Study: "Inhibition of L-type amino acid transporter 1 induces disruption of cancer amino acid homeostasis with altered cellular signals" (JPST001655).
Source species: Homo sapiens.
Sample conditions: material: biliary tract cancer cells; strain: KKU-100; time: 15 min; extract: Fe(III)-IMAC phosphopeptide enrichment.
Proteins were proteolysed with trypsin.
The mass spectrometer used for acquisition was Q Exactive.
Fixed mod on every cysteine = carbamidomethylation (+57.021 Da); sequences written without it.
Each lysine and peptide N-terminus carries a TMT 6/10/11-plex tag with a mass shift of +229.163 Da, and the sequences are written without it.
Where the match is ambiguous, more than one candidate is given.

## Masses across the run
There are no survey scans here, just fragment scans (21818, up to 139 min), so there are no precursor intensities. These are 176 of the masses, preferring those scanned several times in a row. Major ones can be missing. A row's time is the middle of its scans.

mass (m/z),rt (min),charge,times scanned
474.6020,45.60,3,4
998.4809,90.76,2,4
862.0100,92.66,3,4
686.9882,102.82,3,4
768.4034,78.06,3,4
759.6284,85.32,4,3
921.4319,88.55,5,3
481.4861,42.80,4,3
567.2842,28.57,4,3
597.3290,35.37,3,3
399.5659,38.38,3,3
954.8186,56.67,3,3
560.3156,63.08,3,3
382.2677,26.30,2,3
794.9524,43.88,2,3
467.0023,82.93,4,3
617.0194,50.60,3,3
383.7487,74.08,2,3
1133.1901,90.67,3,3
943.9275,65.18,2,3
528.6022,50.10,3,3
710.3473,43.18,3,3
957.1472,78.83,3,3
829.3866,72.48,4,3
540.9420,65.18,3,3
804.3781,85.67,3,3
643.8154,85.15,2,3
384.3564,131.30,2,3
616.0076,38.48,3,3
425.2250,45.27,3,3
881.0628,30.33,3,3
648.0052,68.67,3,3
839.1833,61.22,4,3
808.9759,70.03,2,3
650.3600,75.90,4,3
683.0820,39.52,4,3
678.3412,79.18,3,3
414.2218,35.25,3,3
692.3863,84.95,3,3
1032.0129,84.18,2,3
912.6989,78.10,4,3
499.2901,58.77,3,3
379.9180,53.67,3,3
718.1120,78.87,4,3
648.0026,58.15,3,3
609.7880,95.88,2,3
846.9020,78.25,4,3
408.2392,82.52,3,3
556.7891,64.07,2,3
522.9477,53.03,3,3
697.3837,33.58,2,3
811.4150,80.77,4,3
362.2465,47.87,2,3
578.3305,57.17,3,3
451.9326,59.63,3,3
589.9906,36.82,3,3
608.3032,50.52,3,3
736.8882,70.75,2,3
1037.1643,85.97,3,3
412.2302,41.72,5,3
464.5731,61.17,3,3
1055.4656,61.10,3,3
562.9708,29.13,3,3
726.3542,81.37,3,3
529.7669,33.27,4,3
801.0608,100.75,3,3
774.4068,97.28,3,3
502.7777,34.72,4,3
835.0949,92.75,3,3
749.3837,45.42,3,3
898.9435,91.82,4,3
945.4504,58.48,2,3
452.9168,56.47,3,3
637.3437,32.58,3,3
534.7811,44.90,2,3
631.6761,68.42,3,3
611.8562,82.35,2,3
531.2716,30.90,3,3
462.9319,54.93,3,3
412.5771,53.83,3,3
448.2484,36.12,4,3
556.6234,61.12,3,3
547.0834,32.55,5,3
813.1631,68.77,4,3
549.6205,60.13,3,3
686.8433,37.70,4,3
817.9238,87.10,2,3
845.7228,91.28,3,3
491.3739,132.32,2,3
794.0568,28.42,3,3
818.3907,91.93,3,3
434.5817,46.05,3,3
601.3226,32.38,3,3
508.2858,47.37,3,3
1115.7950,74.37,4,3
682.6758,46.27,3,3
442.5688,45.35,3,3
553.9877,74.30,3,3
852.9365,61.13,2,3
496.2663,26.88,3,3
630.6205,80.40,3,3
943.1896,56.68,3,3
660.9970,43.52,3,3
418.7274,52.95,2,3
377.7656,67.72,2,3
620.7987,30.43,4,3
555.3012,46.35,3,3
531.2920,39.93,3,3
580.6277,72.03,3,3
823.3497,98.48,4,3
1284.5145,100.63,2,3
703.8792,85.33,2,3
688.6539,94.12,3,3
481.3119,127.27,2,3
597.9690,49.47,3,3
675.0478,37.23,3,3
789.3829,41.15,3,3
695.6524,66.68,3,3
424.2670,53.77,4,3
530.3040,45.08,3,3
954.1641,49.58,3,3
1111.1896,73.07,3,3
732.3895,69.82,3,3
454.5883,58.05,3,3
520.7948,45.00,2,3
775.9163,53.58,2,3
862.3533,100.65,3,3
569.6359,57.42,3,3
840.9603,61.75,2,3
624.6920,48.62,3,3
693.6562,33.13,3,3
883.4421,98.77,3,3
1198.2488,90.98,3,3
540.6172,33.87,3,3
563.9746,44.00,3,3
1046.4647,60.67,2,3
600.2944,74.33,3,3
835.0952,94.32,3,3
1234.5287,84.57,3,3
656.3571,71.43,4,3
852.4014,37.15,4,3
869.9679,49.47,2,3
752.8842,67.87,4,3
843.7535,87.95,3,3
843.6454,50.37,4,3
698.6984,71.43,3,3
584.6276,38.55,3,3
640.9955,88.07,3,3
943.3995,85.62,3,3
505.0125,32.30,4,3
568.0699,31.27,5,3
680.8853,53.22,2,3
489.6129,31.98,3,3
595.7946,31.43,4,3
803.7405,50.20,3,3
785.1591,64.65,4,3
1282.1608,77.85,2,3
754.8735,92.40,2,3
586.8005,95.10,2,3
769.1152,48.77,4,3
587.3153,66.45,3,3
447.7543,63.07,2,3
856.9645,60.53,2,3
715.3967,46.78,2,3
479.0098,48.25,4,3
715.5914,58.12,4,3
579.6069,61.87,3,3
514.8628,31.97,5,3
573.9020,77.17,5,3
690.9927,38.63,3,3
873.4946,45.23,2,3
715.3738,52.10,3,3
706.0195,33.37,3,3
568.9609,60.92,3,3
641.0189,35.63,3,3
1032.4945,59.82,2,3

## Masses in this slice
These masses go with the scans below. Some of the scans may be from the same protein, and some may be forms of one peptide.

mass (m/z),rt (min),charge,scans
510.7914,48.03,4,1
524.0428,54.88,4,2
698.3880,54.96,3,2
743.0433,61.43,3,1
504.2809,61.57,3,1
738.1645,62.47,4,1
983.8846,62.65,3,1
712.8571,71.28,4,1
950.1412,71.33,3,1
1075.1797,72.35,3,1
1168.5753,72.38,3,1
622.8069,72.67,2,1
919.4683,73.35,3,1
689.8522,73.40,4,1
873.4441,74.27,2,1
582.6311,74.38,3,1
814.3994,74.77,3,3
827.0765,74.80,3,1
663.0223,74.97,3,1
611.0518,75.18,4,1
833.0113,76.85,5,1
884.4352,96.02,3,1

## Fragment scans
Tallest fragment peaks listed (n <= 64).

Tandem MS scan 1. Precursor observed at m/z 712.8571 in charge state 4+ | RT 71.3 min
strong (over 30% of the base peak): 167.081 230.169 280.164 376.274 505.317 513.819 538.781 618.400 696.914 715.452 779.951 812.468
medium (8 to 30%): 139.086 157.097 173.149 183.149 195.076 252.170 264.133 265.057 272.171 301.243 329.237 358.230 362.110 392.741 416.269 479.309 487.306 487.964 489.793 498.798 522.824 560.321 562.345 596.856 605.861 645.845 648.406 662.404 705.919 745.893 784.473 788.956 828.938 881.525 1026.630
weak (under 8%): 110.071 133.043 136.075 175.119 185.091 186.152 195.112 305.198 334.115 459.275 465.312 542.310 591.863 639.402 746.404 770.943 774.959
Peak identities: y1 +K (376.274); y2 +E (505.317); y3 +L (618.400); y4 +P (715.452); y4^2 (358.230); y7^2 +PPS[Phospho] (538.781); b1 +V (329.237); b2 +S (416.269); b5^2 +PSK (479.309); y2-H2O (487.306); y5-H3PO4 (784.473); y5-H3PO4^2 (392.741); y6-H3PO4 (881.525); y7-H3PO4^2 (489.793); b6-H3PO4 (1026.630); b6-H3PO4^2 (513.819); b7-H3PO4^2 (562.345); b8-H3PO4^2 (605.861); b8-H2O^2 (645.845); b9-H3PO4^2 (662.404); b10-H3PO4^2 (705.919); a1 (301.243); int. SP-CO (157.097); int. SP-H2O (167.081); int. SP (185.091); int. PP (195.112); int. S[Phospho]P (265.057); int. PS[Phospho]P (362.110); intact tag (230.169)
Candidates: {"VSPSKS[Phospho]PSLSPS[Phospho]PPS[Phospho]PLEK": 0.75, "VSPSKS[Phospho]PSLS[Phospho]PSPPS[Phospho]PLEK": 0.15}
Too few site-determining ions to place the modification firmly.
Source protein: Microtubule-associated protein 1B (MAP1B, P46821)

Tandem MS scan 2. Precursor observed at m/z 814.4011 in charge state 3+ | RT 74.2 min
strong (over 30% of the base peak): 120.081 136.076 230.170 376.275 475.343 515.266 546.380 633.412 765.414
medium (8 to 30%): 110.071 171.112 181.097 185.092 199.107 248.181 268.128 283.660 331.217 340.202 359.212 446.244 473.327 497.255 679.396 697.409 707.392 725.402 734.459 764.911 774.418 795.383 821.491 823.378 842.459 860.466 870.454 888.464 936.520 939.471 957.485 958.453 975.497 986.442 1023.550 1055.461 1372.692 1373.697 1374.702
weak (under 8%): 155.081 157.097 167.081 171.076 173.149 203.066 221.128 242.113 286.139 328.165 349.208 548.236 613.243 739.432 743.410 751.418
Peak identities: y1 +K (376.275); y2 +V (475.343); y3 +A (546.380); y4 +S (633.412); y5 +T (734.459); y6 +S (821.491); y7 +D (936.520); y8 +S (1023.550); b1 +E (359.212); b2 +S (446.244); b3 +S[Phospho] (613.243); b5 +PL (823.378); b6 +Y (986.442); b3-H3PO4 (515.266); b5-H3PO4 (725.402); b6-H3PO4 (888.464); b7-H3PO4 (975.497); b7-H2O (1055.461); a1 (331.217); a5 (795.383); int. SP-CO (157.097); int. SP-H2O (167.081); int. AV (171.112); int. PT-H2O (181.097); int. SP (185.092); int. PT (199.107); int. SD (203.066); int. SPT-H2O (268.128); int. SPT (286.139); int. PTFSD (548.236); imm F (120.081); imm Y (136.076); intact tag (230.170)
Candidates: {"ESS[Phospho]PLYSPTFSDSTSAVK": 0.98}
Source protein: Microtubule-associated protein 1B (MAP1B, P46821)

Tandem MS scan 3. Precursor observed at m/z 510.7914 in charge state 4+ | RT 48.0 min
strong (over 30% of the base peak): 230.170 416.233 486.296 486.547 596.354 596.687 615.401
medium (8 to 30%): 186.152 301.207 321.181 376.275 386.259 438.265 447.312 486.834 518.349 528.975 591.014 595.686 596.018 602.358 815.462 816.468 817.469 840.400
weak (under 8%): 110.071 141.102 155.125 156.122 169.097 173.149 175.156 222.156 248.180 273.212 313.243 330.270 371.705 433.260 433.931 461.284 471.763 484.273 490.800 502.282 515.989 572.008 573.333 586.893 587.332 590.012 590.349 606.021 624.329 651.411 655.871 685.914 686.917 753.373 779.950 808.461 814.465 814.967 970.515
Peak identities: y1 +K (376.275); y2 +A (447.312); y3 +A (518.349); y4 +P (615.401); y5^2 +K (486.834); y7^2 +SL (586.893); y8^2 +E (651.411); b1 +A (301.207); b2 +D (416.233); b4-H3PO4^2 (321.181); b7-H3PO4 (970.515); a1 (273.212); precursor-H3PO4^4 (486.296); intact tag (230.170); precursor-H3PO4^4+i (486.547)
Candidates: {"ADS[Phospho]RESLKPAAK": 0.95}
Source protein: Microtubule-associated protein 1B (MAP1B, P46821)

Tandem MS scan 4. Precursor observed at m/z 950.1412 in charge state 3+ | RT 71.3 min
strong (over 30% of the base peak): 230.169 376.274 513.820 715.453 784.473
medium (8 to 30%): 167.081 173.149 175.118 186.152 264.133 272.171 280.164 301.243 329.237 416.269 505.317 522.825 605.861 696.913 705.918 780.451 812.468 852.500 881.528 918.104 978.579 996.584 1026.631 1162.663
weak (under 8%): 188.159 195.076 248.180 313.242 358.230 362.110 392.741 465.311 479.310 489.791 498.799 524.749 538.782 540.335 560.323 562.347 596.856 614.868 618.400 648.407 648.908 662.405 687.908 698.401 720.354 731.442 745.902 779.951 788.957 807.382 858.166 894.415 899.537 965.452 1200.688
Peak identities: y1 +K (376.274); y2 +E (505.317); y3 +L (618.400); y4 +P (715.453); y4^2 (358.230); y7^2 +PPS[Phospho] (538.782); b1 +V (329.237); b2 +S (416.269); b5^2 +PSK (479.310); y5-H3PO4 (784.473); y5-H3PO4^2 (392.741); y6-H3PO4 (881.528); y7-H3PO4 (978.579); y7-H3PO4^2 (489.791); y9-H3PO4 (1162.663); b6-H3PO4 (1026.631); b6-H3PO4^2 (513.820); b7-H3PO4^2 (562.347); b8-H3PO4^2 (605.861); b9-H3PO4^2 (662.405); b10-H3PO4^2 (745.902); a1 (301.243); int. PPS[Phospho] (362.110); intact tag (230.169)
Candidates: {"VSPSKS[Phospho]PSLS[Phospho]PSPPS[Phospho]PLEK": 0.55, "VSPSKS[Phospho]PSLS[Phospho]PS[Phospho]PPSPLEK": 0.20, "VSPSKS[Phospho]PSLSPS[Phospho]PPS[Phospho]PLEK": 0.15}
Too few site-determining ions to place the modification firmly.
Source protein: Microtubule-associated protein 1B (MAP1B, P46821)

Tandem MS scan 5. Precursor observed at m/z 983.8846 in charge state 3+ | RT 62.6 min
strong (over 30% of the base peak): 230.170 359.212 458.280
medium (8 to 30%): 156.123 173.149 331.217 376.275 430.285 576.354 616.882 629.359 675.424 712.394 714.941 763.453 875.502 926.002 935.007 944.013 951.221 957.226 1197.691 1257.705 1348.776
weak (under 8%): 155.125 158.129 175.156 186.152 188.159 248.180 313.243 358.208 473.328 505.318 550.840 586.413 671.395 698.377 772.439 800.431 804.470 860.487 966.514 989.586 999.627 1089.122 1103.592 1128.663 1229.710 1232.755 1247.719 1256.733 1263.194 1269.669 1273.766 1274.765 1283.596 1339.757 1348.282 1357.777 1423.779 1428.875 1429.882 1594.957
Peak identities: y1 +K (376.275); y2 +E (505.318); y3 +A (576.354); y4 +V (675.424); y5 +E (804.470); y6 +A (875.502); y7 +K (1232.755); y7^2 (616.882); y9 +PV (1428.875); y9^2 (714.941); b1 +E (359.212); b2 +V (458.280); b5 +PSK (999.627); b6 +E (1128.663); b7 +E (1257.705); b7^2 (629.359); y11-H3PO4 (1594.957); y16-H3PO4^2 (1197.691); b9-H3PO4 (1423.779); b9-H3PO4^2 (712.394); b14-H3PO4^2 (1089.122); a1 (331.217); a2 (430.285); a7 (1229.710); precursor-H3PO4^3 (951.221); int. PSKE (671.395); int. PSKEE (800.431); intact tag (230.170); y9+i (1429.882)
Candidates: {"EVPSKEEPS[Phospho]PVKAEVAEK": 0.99}
Source protein: Microtubule-associated protein 1B (MAP1B, P46821)

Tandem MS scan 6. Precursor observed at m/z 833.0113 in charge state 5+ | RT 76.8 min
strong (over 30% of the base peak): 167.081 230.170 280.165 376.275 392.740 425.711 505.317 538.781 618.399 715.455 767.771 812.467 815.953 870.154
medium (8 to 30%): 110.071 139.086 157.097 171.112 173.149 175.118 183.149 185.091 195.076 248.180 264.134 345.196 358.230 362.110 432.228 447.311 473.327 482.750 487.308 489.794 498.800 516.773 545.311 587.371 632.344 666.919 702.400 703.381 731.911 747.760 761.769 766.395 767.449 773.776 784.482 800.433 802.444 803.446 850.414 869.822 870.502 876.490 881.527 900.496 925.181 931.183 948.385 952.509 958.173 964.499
Peak identities: y1 +K (376.275); y2 +E (505.317); y3 +L (618.399); y4 +P (715.455); y4^2 (358.230); y7^2 +PPS[Phospho] (538.781); b1 +D (345.196); b2 +S (432.228); b3 +I (545.311); b4 +S (632.344); b5 +A (703.381); b6 +V (802.444); b10^2 (731.911); y2-H2O (487.308); y5-H3PO4 (784.482); y5-H3PO4^2 (392.740); y6-H3PO4 (881.527); y7-H3PO4^2 (489.794); b12-H3PO4^2 (815.953); int. PS-CO (157.097); int. PS-H2O (167.081); int. AV (171.112); int. PS (185.091); int. PPS[Phospho] (362.110); intact tag (230.170)
Candidates: {"DSISAVSSEKVS[Phospho]PSKS[Phospho]PS[Phospho]LSPSPPS[Phospho]PLEK": 0.40, "DSISAVSSEKVS[Phospho]PS[Phospho]KS[Phospho]PSLSPSPPS[Phospho]PLEK": 0.25, "DSISAVSSEKVS[Phospho]PS[Phospho]KSPS[Phospho]LSPSPPS[Phospho]PLEK": 0.05}
Too few site-determining ions to place the modification firmly.
Source protein: Microtubule-associated protein 1B (MAP1B, P46821), if the peptide is right

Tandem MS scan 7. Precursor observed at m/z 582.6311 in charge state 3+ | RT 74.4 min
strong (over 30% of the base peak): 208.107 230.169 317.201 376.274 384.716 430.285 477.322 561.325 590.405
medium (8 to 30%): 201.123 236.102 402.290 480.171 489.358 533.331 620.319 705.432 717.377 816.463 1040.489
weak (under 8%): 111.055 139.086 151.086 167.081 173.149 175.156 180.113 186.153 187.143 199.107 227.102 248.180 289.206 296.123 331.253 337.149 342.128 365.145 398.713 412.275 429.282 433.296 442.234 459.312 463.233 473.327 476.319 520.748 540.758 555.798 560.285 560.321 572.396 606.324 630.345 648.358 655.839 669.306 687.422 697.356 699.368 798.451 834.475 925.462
Peak identities: y1 +K (376.274); y2 +T (477.322); y3 +L (590.405); y4 +D (705.432); y5 +E (834.475); b1 +S (317.201); b2 +L (430.285); b3 +M (561.325); b4 +S (648.358); y2-H2O (459.312); y3-H2O (572.396); y4-H2O (687.422); y5-H2O (816.463); y7-H2O^2 (540.758); b2-H2O (412.275); b4-H2O (630.345); b5-H3PO4 (717.377); a1 (289.206); a2 (402.290); a3 (533.331); int. PE-CO (199.107); int. PE (227.102); int. PED (342.128); intact tag (230.169)
Candidates: {"SLMSS[Phospho]PEDLTK": 0.98}
Source protein: Microtubule-associated protein 1B (MAP1B, P46821)

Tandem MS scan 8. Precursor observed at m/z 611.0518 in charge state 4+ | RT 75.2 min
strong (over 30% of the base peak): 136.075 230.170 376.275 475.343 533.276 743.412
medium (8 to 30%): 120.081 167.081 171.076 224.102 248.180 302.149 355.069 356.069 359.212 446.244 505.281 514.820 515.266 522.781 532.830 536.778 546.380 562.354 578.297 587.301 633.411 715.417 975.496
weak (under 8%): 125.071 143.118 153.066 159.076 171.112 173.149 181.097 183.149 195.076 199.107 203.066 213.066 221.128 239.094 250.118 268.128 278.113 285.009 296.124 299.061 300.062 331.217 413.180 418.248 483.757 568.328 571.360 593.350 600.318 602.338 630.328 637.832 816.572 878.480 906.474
Same neutral mass as scan 2, in a different charge state. A modification may sit on another residue here, which would move the fragments between the two sites. Recurring here: scan 2's b1, b2, y1, y2, y3 and y4.
Peak identities: y1 +K (376.275); y2 +V (475.343); y3 +A (546.380); y4 +S (633.411); b1 +E (359.212); b2 +S (446.244); b3 +S (533.276); b4 +P (630.328); b5 +L (743.412); b6 +Y (906.474); b3-H2O (515.266); b7-H3PO4 (975.496); a1 (331.217); a2 (418.248); a3 (505.281); a4 (602.338); a5 (715.417); a6 (878.480); int. AV-CO (143.118); int. SA (159.076); int. AV (171.112); int. PT-H2O (181.097); int. PT (199.107); int. SD (203.066); imm F (120.081); imm Y (136.075); intact tag (230.170)
Candidates: {"ESSPLYS[Phospho]PTFSDSTSAVK": 0.95}
Source protein: Microtubule-associated protein 1B (MAP1B, P46821)

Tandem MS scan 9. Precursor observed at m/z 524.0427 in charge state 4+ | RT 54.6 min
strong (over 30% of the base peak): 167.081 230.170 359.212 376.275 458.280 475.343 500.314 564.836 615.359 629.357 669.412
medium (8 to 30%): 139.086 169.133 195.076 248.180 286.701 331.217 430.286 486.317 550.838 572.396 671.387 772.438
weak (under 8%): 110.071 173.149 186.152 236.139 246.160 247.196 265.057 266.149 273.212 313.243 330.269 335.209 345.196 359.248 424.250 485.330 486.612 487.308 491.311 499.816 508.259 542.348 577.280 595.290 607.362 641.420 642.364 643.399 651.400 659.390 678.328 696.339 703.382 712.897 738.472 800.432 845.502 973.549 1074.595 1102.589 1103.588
Compared with scan 5, the neutral mass is about 856.49 Da lighter. Shared peaks include scan 5's b1, b2, b7^2 and y1. Moved by the same mass, divided by the ion's charge: scan 5's y9 to 572.396 (y3 here), y9^2 to 286.701 (y3^2 here).
Peak identities: y1 +K (376.275); y2 +V (475.343); y3 +P (572.396); y3^2 (286.701); b1 +E (359.212); b2 +V (458.280); b4 +PS (642.364); b5^2 +K (500.314); b6^2 +E (564.836); b7^2 +E (629.357); y1-NH3 (359.248); y4-H3PO4 (641.420); y5-H3PO4 (738.472); b5-H2O^2 (491.311); a1 (331.217); a2 (430.286); int. PS[Phospho] (265.057); int. KE (487.308); int. PSK (542.348); int. PSKE (671.387); int. SKEE (703.382); int. PSKEE (800.432); intact tag (230.170)
Candidates: {"EVPSKEEPS[Phospho]PVK": 0.99}
Source protein: Microtubule-associated protein 1B (MAP1B, P46821)

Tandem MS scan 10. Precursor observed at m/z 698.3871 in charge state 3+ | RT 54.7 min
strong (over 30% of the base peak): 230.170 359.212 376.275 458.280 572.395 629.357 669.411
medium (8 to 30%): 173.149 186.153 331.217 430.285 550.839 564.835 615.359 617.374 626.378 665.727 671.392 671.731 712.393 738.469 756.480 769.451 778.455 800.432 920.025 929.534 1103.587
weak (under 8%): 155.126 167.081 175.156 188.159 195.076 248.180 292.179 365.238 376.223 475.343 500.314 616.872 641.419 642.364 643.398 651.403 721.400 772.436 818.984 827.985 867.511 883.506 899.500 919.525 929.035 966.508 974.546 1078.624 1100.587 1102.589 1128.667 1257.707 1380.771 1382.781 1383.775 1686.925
Same neutral mass as scan 9, in a different charge state and at about the same time. Recurring here: scan 9's b2, b4, b5^2, b6^2, b7^2, y1, y2 and y3.
Peak identities: y1 +K (376.275); y2 +V (475.343); y3 +P (572.395); b1 +E (359.212); b2 +V (458.280); b4 +PS (642.364); b5^2 +K (500.314); b6 +E (1128.667); b6^2 (564.835); b7 +E (1257.707); b7^2 (629.357); y4-H3PO4 (641.419); y5-H3PO4 (738.469); y6-H3PO4 (867.511); y10-H3PO4^2 (769.451); y11-H3PO4^2 (818.984); b9-H3PO4^2 (712.393); a1 (331.217); a2 (430.285); precursor-H3PO4^3 (665.727); int. PSKE (671.392); int. PSKEE (800.432); intact tag (230.170)
Candidates: {"EVPSKEEPS[Phospho]PVK": 0.99}
Source protein: Microtubule-associated protein 1B (MAP1B, P46821)

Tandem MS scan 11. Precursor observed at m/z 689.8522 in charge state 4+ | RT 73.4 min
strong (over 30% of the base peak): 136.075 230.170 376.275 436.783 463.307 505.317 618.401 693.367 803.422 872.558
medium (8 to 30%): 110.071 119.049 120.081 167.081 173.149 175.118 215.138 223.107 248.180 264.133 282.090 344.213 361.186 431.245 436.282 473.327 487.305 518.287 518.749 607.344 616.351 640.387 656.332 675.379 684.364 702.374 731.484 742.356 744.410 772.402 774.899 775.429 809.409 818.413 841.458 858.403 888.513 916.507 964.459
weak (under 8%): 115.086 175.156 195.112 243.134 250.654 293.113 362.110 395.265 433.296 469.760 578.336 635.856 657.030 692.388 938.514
Peak identities: y1 +K (376.275); y2 +E (505.317); y3 +I (618.401); y4 +I (731.484); b3^2 +TTK (395.265); b7^2 (656.332); b9^2 +GD (742.356); y2-H2O (487.305); b4-H3PO4 (872.558); b4-H3PO4^2 (436.783); b7-H3PO4^2 (607.344); b8-H3PO4^2 (635.856); b9-H3PO4^2 (693.367); b10-H3PO4^2 (774.899); b11-H3PO4^2 (818.413); b11-H2O^2 (858.403); b13-H3PO4^2 (964.459); int. EI-CO (215.138); int. EI (243.134); int. YE (293.113); imm Y (136.075); intact tag (230.170)
Candidates: {"TTKT[Phospho]PEDGDYSYEIIEK": 0.95}
Source protein: Microtubule-associated protein 1B (MAP1B, P46821)

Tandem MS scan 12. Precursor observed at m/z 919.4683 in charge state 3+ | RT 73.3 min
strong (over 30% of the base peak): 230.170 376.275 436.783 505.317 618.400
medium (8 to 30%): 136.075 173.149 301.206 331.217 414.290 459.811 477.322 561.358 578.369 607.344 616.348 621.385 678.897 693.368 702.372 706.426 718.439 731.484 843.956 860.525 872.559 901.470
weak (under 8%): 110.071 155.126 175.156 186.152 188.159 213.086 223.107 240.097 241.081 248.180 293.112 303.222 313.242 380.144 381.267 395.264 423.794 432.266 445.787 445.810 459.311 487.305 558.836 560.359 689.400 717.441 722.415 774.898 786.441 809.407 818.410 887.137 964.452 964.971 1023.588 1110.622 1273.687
The same neutral mass as scan 11, at another charge and at about the same time. Shared peaks include that scan's b3^2, y1, y2, y3 and y4.
Peak identities: y1 +K (376.275); y2 +E (505.317); y3 +I (618.400); y4 +I (731.484); y5 +E (860.525); y6 +Y (1023.588); y7 +S (1110.622); y8 +Y (1273.687); b1 +T (331.217); b2 +T (432.266); b3^2 +K (395.264); y2-H2O (487.305); b4-H3PO4 (872.559); b4-H3PO4^2 (436.783); b7-H3PO4^2 (607.344); b9-H3PO4^2 (693.368); b10-H3PO4^2 (774.898); b11-H3PO4^2 (818.410); a1 (303.222); int. YE (293.112); int. SYE (380.144); int. TK (459.311); imm Y (136.075); intact tag (230.170)
Candidates: {"TTKT[Phospho]PEDGDYSYEIIEK": 0.99}
Source protein: Microtubule-associated protein 1B (MAP1B, P46821)

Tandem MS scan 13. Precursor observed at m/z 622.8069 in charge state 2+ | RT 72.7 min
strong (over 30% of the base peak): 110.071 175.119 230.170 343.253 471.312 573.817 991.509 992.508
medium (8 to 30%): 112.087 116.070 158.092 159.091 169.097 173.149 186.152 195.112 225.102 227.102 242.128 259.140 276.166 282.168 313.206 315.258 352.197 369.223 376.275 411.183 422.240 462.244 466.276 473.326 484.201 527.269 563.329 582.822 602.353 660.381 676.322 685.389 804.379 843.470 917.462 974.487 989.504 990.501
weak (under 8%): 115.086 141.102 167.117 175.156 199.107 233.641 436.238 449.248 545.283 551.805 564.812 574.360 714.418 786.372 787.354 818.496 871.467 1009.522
Peak identities: y1 +R (175.119); y2 +T (276.166); y3 +W (462.244); b1 +I (343.253); b2 +Q (471.312); b3 +M (602.353); y1-NH3 (158.092); y2-NH3 (259.140); y4-H3PO4 (545.283); y5-H3PO4 (676.322); y6-H3PO4 (804.379); b4-H3PO4 (685.389); b5-H3PO4 (871.467); a1 (315.258); a3 (574.360); precursor-H3PO4^2 (573.817); imm R-NH3 (112.087); imm W (159.091); intact tag (230.170)
Candidates: {"IQMT[Phospho]WTR": 0.99}
Source protein: Solute carrier family 12 member 4 (SLC12A4, Q9UP95)

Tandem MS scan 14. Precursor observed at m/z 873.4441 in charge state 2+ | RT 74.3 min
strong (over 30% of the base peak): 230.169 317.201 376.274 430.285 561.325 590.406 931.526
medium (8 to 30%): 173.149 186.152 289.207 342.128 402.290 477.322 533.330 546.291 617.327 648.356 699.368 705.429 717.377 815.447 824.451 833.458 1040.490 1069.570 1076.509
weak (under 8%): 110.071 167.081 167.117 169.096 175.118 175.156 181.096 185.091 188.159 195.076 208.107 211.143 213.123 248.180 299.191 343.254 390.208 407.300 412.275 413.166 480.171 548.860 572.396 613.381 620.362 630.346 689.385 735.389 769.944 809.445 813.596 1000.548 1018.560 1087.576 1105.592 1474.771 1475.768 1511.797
The same neutral mass as scan 7, in a different charge state and at about the same time. Recurring here: scan 7's b1, b2, b3, b4, y1, y2, y3 and y4.
Peak identities: y1 +K (376.274); y2 +T (477.322); y3 +L (590.406); y4 +D (705.429); y6 +PE (931.526); b1 +S (317.201); b2 +L (430.285); b3 +M (561.325); b4 +S (648.356); y3-H2O (572.396); y7-H3PO4 (1000.548); y8-H3PO4 (1087.576); b2-H2O (412.275); b4-H2O (630.346); b5-H3PO4 (717.377); a1 (289.207); a2 (402.290); a3 (533.330); a4 (620.362); precursor-H3PO4^2 (824.451); int. PED (342.128); intact tag (230.169)
Candidates: {"SLMSS[Phospho]PEDLTK": 0.95}
Source protein: Microtubule-associated protein 1B (MAP1B, P46821)

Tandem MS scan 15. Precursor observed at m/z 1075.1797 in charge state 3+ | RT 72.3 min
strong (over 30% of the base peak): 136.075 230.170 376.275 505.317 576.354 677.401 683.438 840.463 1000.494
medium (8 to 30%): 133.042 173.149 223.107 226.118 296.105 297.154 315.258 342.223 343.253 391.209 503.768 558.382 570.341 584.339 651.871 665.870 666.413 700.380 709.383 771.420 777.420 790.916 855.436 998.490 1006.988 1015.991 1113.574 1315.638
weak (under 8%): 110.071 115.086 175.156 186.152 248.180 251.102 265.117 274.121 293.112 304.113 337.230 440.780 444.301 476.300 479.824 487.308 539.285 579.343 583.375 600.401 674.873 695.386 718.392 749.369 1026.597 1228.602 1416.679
Peak identities: y1 +K (376.275); y2 +E (505.317); y3 +A (576.354); y4 +T (677.401); y5 +Y (840.463); y6 +C (1000.494); y7 +L (1113.574); y8 +D (1228.602); y9 +S (1315.638); y10 +T (1416.679); b1 +I (343.253); b2 +T (444.301); b3 +R (600.401); b4^2 +T[Phospho] (391.209); b6^2 +PQ (503.768); b7^2 +A (539.285); y2-H2O (487.308); b3-NH3 (583.375); b4-H3PO4 (683.438); b4-H3PO4^2 (342.223); b9-H3PO4^2 (584.339); b10-H3PO4^2 (665.870); b11-H3PO4^2 (709.383); b11-H2O^2 (749.369); b12-H3PO4^2 (790.916); b13-H3PO4^2 (855.436); b16-H3PO4^2 (1006.988); a1 (315.258); int. YS-CO (223.107); int. PQ (226.118); int. YS (251.102); int. TY (265.117); int. LC (274.121); int. YE (293.112); int. PQA (297.154); int. TSD (304.113); imm C(cam) (133.042); imm Y (136.075); intact tag (230.170)
Candidates: {"ITRT[Phospho]PQASTYSYETSDLCYTAEK": 0.99}
Source protein: Microtubule-associated protein 1B (MAP1B, P46821)

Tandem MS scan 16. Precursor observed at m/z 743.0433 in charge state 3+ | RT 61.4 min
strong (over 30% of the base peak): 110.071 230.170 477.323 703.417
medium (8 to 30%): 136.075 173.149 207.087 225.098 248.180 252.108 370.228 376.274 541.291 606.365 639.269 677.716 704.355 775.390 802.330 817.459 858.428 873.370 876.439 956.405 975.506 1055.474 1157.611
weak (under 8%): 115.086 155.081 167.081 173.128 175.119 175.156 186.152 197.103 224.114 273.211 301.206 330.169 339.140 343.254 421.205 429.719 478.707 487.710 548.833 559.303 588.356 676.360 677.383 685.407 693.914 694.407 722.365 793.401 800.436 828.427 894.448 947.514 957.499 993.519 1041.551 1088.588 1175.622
Peak identities: y1 +K (376.274); y2 +T (477.323); y3 +E (606.365); y4 +P (703.417); y5 +N (817.459); y7 +SH (1041.551); b1 +A (301.206); b4 +S[Phospho]GN (639.269); b5 +Y (802.330); b6 +A (873.370); y3-H2O (588.356); y4-H2O (685.407); y5-NH3 (800.436); b2-H3PO4 (370.228); b4-H3PO4 (541.291); b5-H3PO4 (704.355); b6-H3PO4 (775.390); b7-H3PO4 (876.439); b7-H2O (956.405); b8-H3PO4 (975.506); b8-H2O (1055.474); b9-H3PO4 (1088.588); b10-H3PO4 (1175.622); a1 (273.211); int. SH-CO (197.103); int. SH-H2O (207.087); int. HN-CO (224.114); int. SH (225.098); int. HN (252.108); int. SHN (339.140); imm H (110.071); imm Y (136.075); intact tag (230.170)
Candidates: {"AS[Phospho]GNYATVISHNPETK": 0.99}
Source protein: Large ribosomal subunit protein uL2 (RPL8, P62917)

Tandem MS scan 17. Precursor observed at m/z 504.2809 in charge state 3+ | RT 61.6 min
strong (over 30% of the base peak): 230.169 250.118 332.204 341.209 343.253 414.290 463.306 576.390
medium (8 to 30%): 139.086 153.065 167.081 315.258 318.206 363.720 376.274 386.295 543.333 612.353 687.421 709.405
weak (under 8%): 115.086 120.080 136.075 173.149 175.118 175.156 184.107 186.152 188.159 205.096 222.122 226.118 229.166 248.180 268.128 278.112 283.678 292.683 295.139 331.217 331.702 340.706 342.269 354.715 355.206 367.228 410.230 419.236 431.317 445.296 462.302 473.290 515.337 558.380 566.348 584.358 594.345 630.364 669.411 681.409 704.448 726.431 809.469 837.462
Peak identities: y1 +K (376.274); y2 +S (463.306); y3 +L (576.390); y4 +Q (704.448); b1 +L (343.253); b2 +A (414.290); b3 +E (543.333); y2-H2O (445.296); y3-H2O (558.380); y4-NH3 (687.421); b4-H3PO4 (612.353); b5-H3PO4 (709.405); b6-H3PO4 (837.462); a1 (315.258); a2 (386.295); a3 (515.337); int. PQ (226.118); intact tag (230.169)
Candidates: {"LAES[Phospho]PQLSK": 0.99}
Source protein: Coiled-coil domain-containing protein 102A (CCDC102A, Q96A19)

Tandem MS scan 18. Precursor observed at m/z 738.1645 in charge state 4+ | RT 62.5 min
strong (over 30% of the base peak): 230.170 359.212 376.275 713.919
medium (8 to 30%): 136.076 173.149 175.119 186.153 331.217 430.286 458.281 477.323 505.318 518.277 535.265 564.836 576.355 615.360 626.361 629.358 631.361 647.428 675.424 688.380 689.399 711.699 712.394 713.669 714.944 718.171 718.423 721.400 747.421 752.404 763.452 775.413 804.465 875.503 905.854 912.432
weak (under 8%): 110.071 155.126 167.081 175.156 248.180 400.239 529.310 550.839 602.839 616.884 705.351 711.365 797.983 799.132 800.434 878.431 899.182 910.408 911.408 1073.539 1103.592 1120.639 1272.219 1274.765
The same neutral mass as scan 5, in a different charge state and at about the same time. The peaks in common include that scan's y1, y2, y3, y4, y5, y6, y7^2 and y9^2.
Peak identities: y1 +K (376.275); y2 +E (505.318); y3 +A (576.355); y4 +V (675.424); y5 +E (804.465); y6 +A (875.503); y7^2 +K (616.884); y9^2 +PV (714.944); b1 +E (359.212); b2 +V (458.281); b6^2 (564.836); b7^2 +E (629.358); y11-H3PO4^2 (797.983); b9-H3PO4^2 (712.394); a1 (331.217); a2 (430.286); precursor-H3PO4^4 (713.669); int. PSKEE (800.434); intact tag (230.170); precursor-H3PO4^4+i (713.919)
Candidates: {"EVPSKEEPS[Phospho]PVKAEVAEK": 0.99}
Source protein: Microtubule-associated protein 1B (MAP1B, P46821)

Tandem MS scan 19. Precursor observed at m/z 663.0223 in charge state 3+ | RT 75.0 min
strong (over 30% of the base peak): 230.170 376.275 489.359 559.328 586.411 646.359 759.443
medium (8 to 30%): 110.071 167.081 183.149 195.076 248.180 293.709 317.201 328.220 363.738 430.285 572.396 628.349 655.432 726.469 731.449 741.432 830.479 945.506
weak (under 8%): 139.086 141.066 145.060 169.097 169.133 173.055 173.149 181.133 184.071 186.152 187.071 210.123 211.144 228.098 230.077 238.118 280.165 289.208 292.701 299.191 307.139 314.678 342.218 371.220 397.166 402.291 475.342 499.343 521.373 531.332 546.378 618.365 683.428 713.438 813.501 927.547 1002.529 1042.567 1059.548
Peak identities: y1 +K (376.275); b1 +S (317.201); b3 +EL (559.328); b5 +IS (759.443); b5-H2O (741.432); a1 (289.208); a3 (531.332); a5 (731.449); intact tag (230.170)
Candidates: {"SELISS[Phospho]T[Phospho]FKK": 0.15, "SELIS[Phospho]S[Phospho]TFKK": 0.10, "SELIS[Phospho]ST[Phospho]FKK": 0.05}
Too few site-determining ions to place the modification firmly.
Source protein: Rho-related GTP-binding protein Rho6 (RND1, Q92730), if the peptide is right

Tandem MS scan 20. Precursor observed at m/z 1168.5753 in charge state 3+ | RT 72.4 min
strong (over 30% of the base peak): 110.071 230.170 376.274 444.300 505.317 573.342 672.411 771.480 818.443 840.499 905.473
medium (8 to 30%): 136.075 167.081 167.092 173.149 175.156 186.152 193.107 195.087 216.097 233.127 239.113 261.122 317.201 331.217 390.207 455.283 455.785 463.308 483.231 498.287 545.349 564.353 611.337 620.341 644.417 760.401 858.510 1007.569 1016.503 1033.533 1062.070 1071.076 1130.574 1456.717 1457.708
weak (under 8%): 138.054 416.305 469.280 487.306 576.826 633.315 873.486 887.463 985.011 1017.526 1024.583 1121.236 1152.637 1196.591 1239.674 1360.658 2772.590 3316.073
Peak identities: y1 +K (376.274); y2 +E (505.317); y3 +D (620.341); y5 +PT (818.443); y6 +S (905.473); y7 +Q (1033.533); y8 +Y (1196.591); y10 +PY (1456.717); b1 +T (331.217); b2 +L (444.300); b3 +E (573.342); b4 +V (672.411); b5 +V (771.480); y2-H2O (487.306); y6-H2O (887.463); y7-NH3 (1016.503); b6-H3PO4 (840.499); b7-H2O (1017.526); b8-H3PO4 (1024.583); b9-H3PO4 (1152.637); b10-H3PO4 (1239.674); a2 (416.305); a3 (545.349); a4 (644.417); int. GH-CO (167.092); int. GH (195.087); int. SQ (216.097); int. PY-CO (233.127); int. HT (239.113); int. PY (261.122); imm H (110.071); imm Y (136.075); intact tag (230.170); y10+i (1457.708)
Candidates: {"TLEVVS[Phospho]PSQSVTGSAGHTPYYQSPTDEK": 0.60, "TLEVVSPS[Phospho]QSVTGSAGHTPYYQSPTDEK": 0.30}
Too few site-determining ions to place the modification firmly.
Source protein: Microtubule-associated protein 1B (MAP1B, P46821)

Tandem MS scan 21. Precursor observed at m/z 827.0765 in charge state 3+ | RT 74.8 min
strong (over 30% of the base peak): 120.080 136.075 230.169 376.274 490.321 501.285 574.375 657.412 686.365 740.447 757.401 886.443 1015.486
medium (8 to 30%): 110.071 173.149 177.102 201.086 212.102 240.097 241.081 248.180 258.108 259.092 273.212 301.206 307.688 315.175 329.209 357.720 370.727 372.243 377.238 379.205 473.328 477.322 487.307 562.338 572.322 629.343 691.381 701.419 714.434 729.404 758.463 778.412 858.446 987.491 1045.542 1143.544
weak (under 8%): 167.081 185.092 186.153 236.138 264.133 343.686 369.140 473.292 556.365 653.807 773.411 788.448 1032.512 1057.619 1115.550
Peak identities: y1 +K (376.274); y2 +T (477.322); y3 +P (574.375); b1 +A (301.206); b2 +A (372.243); b3 +E (501.285); b4 +A (572.322); b5 +G (629.343); b6 +G (686.365); b7 +A (757.401); b8 +E (886.443); b9 +E (1015.486); b10 +Q (1143.544); y3-H2O (556.365); y4-H3PO4 (657.412); y4-H3PO4^2 (329.209); y5-H3PO4 (758.463); a1 (273.212); a3 (473.292); a7 (729.404); a8 (858.446); a9 (987.491); a10 (1115.550); int. AE (201.086); int. EQ-H2O (240.097); int. EE-H2O (241.081); int. EQ (258.108); int. EE (259.092); imm F (120.080); imm Y (136.075); intact tag (230.169)
Candidates: {"AAEAGGAEEQYGFLTT[Phospho]PTK": 0.99}
Source protein: Microtubule-associated protein 1B (MAP1B, P46821)

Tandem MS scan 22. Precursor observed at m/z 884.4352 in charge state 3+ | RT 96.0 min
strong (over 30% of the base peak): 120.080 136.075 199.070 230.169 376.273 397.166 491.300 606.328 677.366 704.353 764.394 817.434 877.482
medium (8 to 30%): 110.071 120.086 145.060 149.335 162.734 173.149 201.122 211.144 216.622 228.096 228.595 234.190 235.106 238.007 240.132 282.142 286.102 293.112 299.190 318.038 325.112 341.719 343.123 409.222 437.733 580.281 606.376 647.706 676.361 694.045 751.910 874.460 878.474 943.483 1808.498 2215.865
Peak identities: y1 +K (376.273); y2 +D (491.300); y3 +D (606.328); y4 +A (677.366); y5 +S (764.394); y6 +L (877.482); b1 +S[Phospho] (397.166); b4 +PPL (704.353); b5 +I (817.434); b6 +G (874.460); b4-H3PO4 (606.376); b7-H2O (943.483); a4 (676.361); int. GS (145.060); int. LS (201.122); int. PL (211.144); int. AY (235.106); int. YE (293.112); imm F (120.080); imm Y (136.075); intact tag (230.169)
Candidates: {"S[Phospho]PPLIGSESAYESFLSADDK": 0.99}
Source protein: Microtubule-associated protein 1B (MAP1B, P46821)

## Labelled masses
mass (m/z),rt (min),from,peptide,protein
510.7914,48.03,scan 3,ADS[Phospho]RESLKPAAK,MAP1B
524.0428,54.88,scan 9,EVPSKEEPS[Phospho]PVK,MAP1B
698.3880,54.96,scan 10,EVPSKEEPS[Phospho]PVK,MAP1B
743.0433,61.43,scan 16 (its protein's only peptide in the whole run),AS[Phospho]GNYATVISHNPETK,RPL8 (rests on one peptide)
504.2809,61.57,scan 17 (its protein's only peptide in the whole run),LAES[Phospho]PQLSK,CCDC102A (rests on one peptide)
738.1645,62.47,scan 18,EVPSKEEPS[Phospho]PVKAEVAEK,MAP1B
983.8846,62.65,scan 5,EVPSKEEPS[Phospho]PVKAEVAEK,MAP1B
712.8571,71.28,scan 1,VSPSKS[Phospho]PSLSPS[Phospho]PPS[Phospho]PLEK (site uncertain),MAP1B
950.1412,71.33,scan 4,VSPSKS[Phospho]PSLS[Phospho]PSPPS[Phospho]PLEK (site uncertain),MAP1B
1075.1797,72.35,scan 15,ITRT[Phospho]PQASTYSYETSDLCYTAEK,MAP1B
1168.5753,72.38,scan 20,TLEVVS[Phospho]PSQSVTGSAGHTPYYQSPTDEK (site uncertain),MAP1B
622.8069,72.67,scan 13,IQMT[Phospho]WTR,SLC12A4
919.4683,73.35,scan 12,TTKT[Phospho]PEDGDYSYEIIEK,MAP1B
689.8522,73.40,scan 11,TTKT[Phospho]PEDGDYSYEIIEK,MAP1B
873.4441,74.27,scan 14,SLMSS[Phospho]PEDLTK,MAP1B
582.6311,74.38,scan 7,SLMSS[Phospho]PEDLTK,MAP1B
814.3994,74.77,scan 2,ESS[Phospho]PLYSPTFSDSTSAVK,MAP1B
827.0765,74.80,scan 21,AAEAGGAEEQYGFLTT[Phospho]PTK,MAP1B
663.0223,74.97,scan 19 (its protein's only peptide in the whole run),SELISS[Phospho]T[Phospho]FKK (only a guess),"RND1, if the peptide is right (rests on one peptide)"
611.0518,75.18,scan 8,ESSPLYS[Phospho]PTFSDSTSAVK,MAP1B
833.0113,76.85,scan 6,DSISAVSSEKVS[Phospho]PSKS[Phospho]PS[Phospho]LSPSPPS[Phospho]PLEK (only a guess),"MAP1B, if the peptide is right"
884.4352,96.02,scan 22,S[Phospho]PPLIGSESAYESFLSADDK,MAP1B

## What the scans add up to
- Scans 1, 2, 3, 4, 5, 7, 8, 9, 10, 11, 12, 14, 15, 18, 20, 21 and 22: 11 peptides of Microtubule-associated protein 1B (MAP1B, P46821). These scans cover residues 539-550, 606-623, 828-838, 1052-1070, 1251-1269, 1317-1344, 1400-1419, 1791-1808, 1929-1945 and 2048-2070 of its 2468 residues. Scan 6 may belong here too.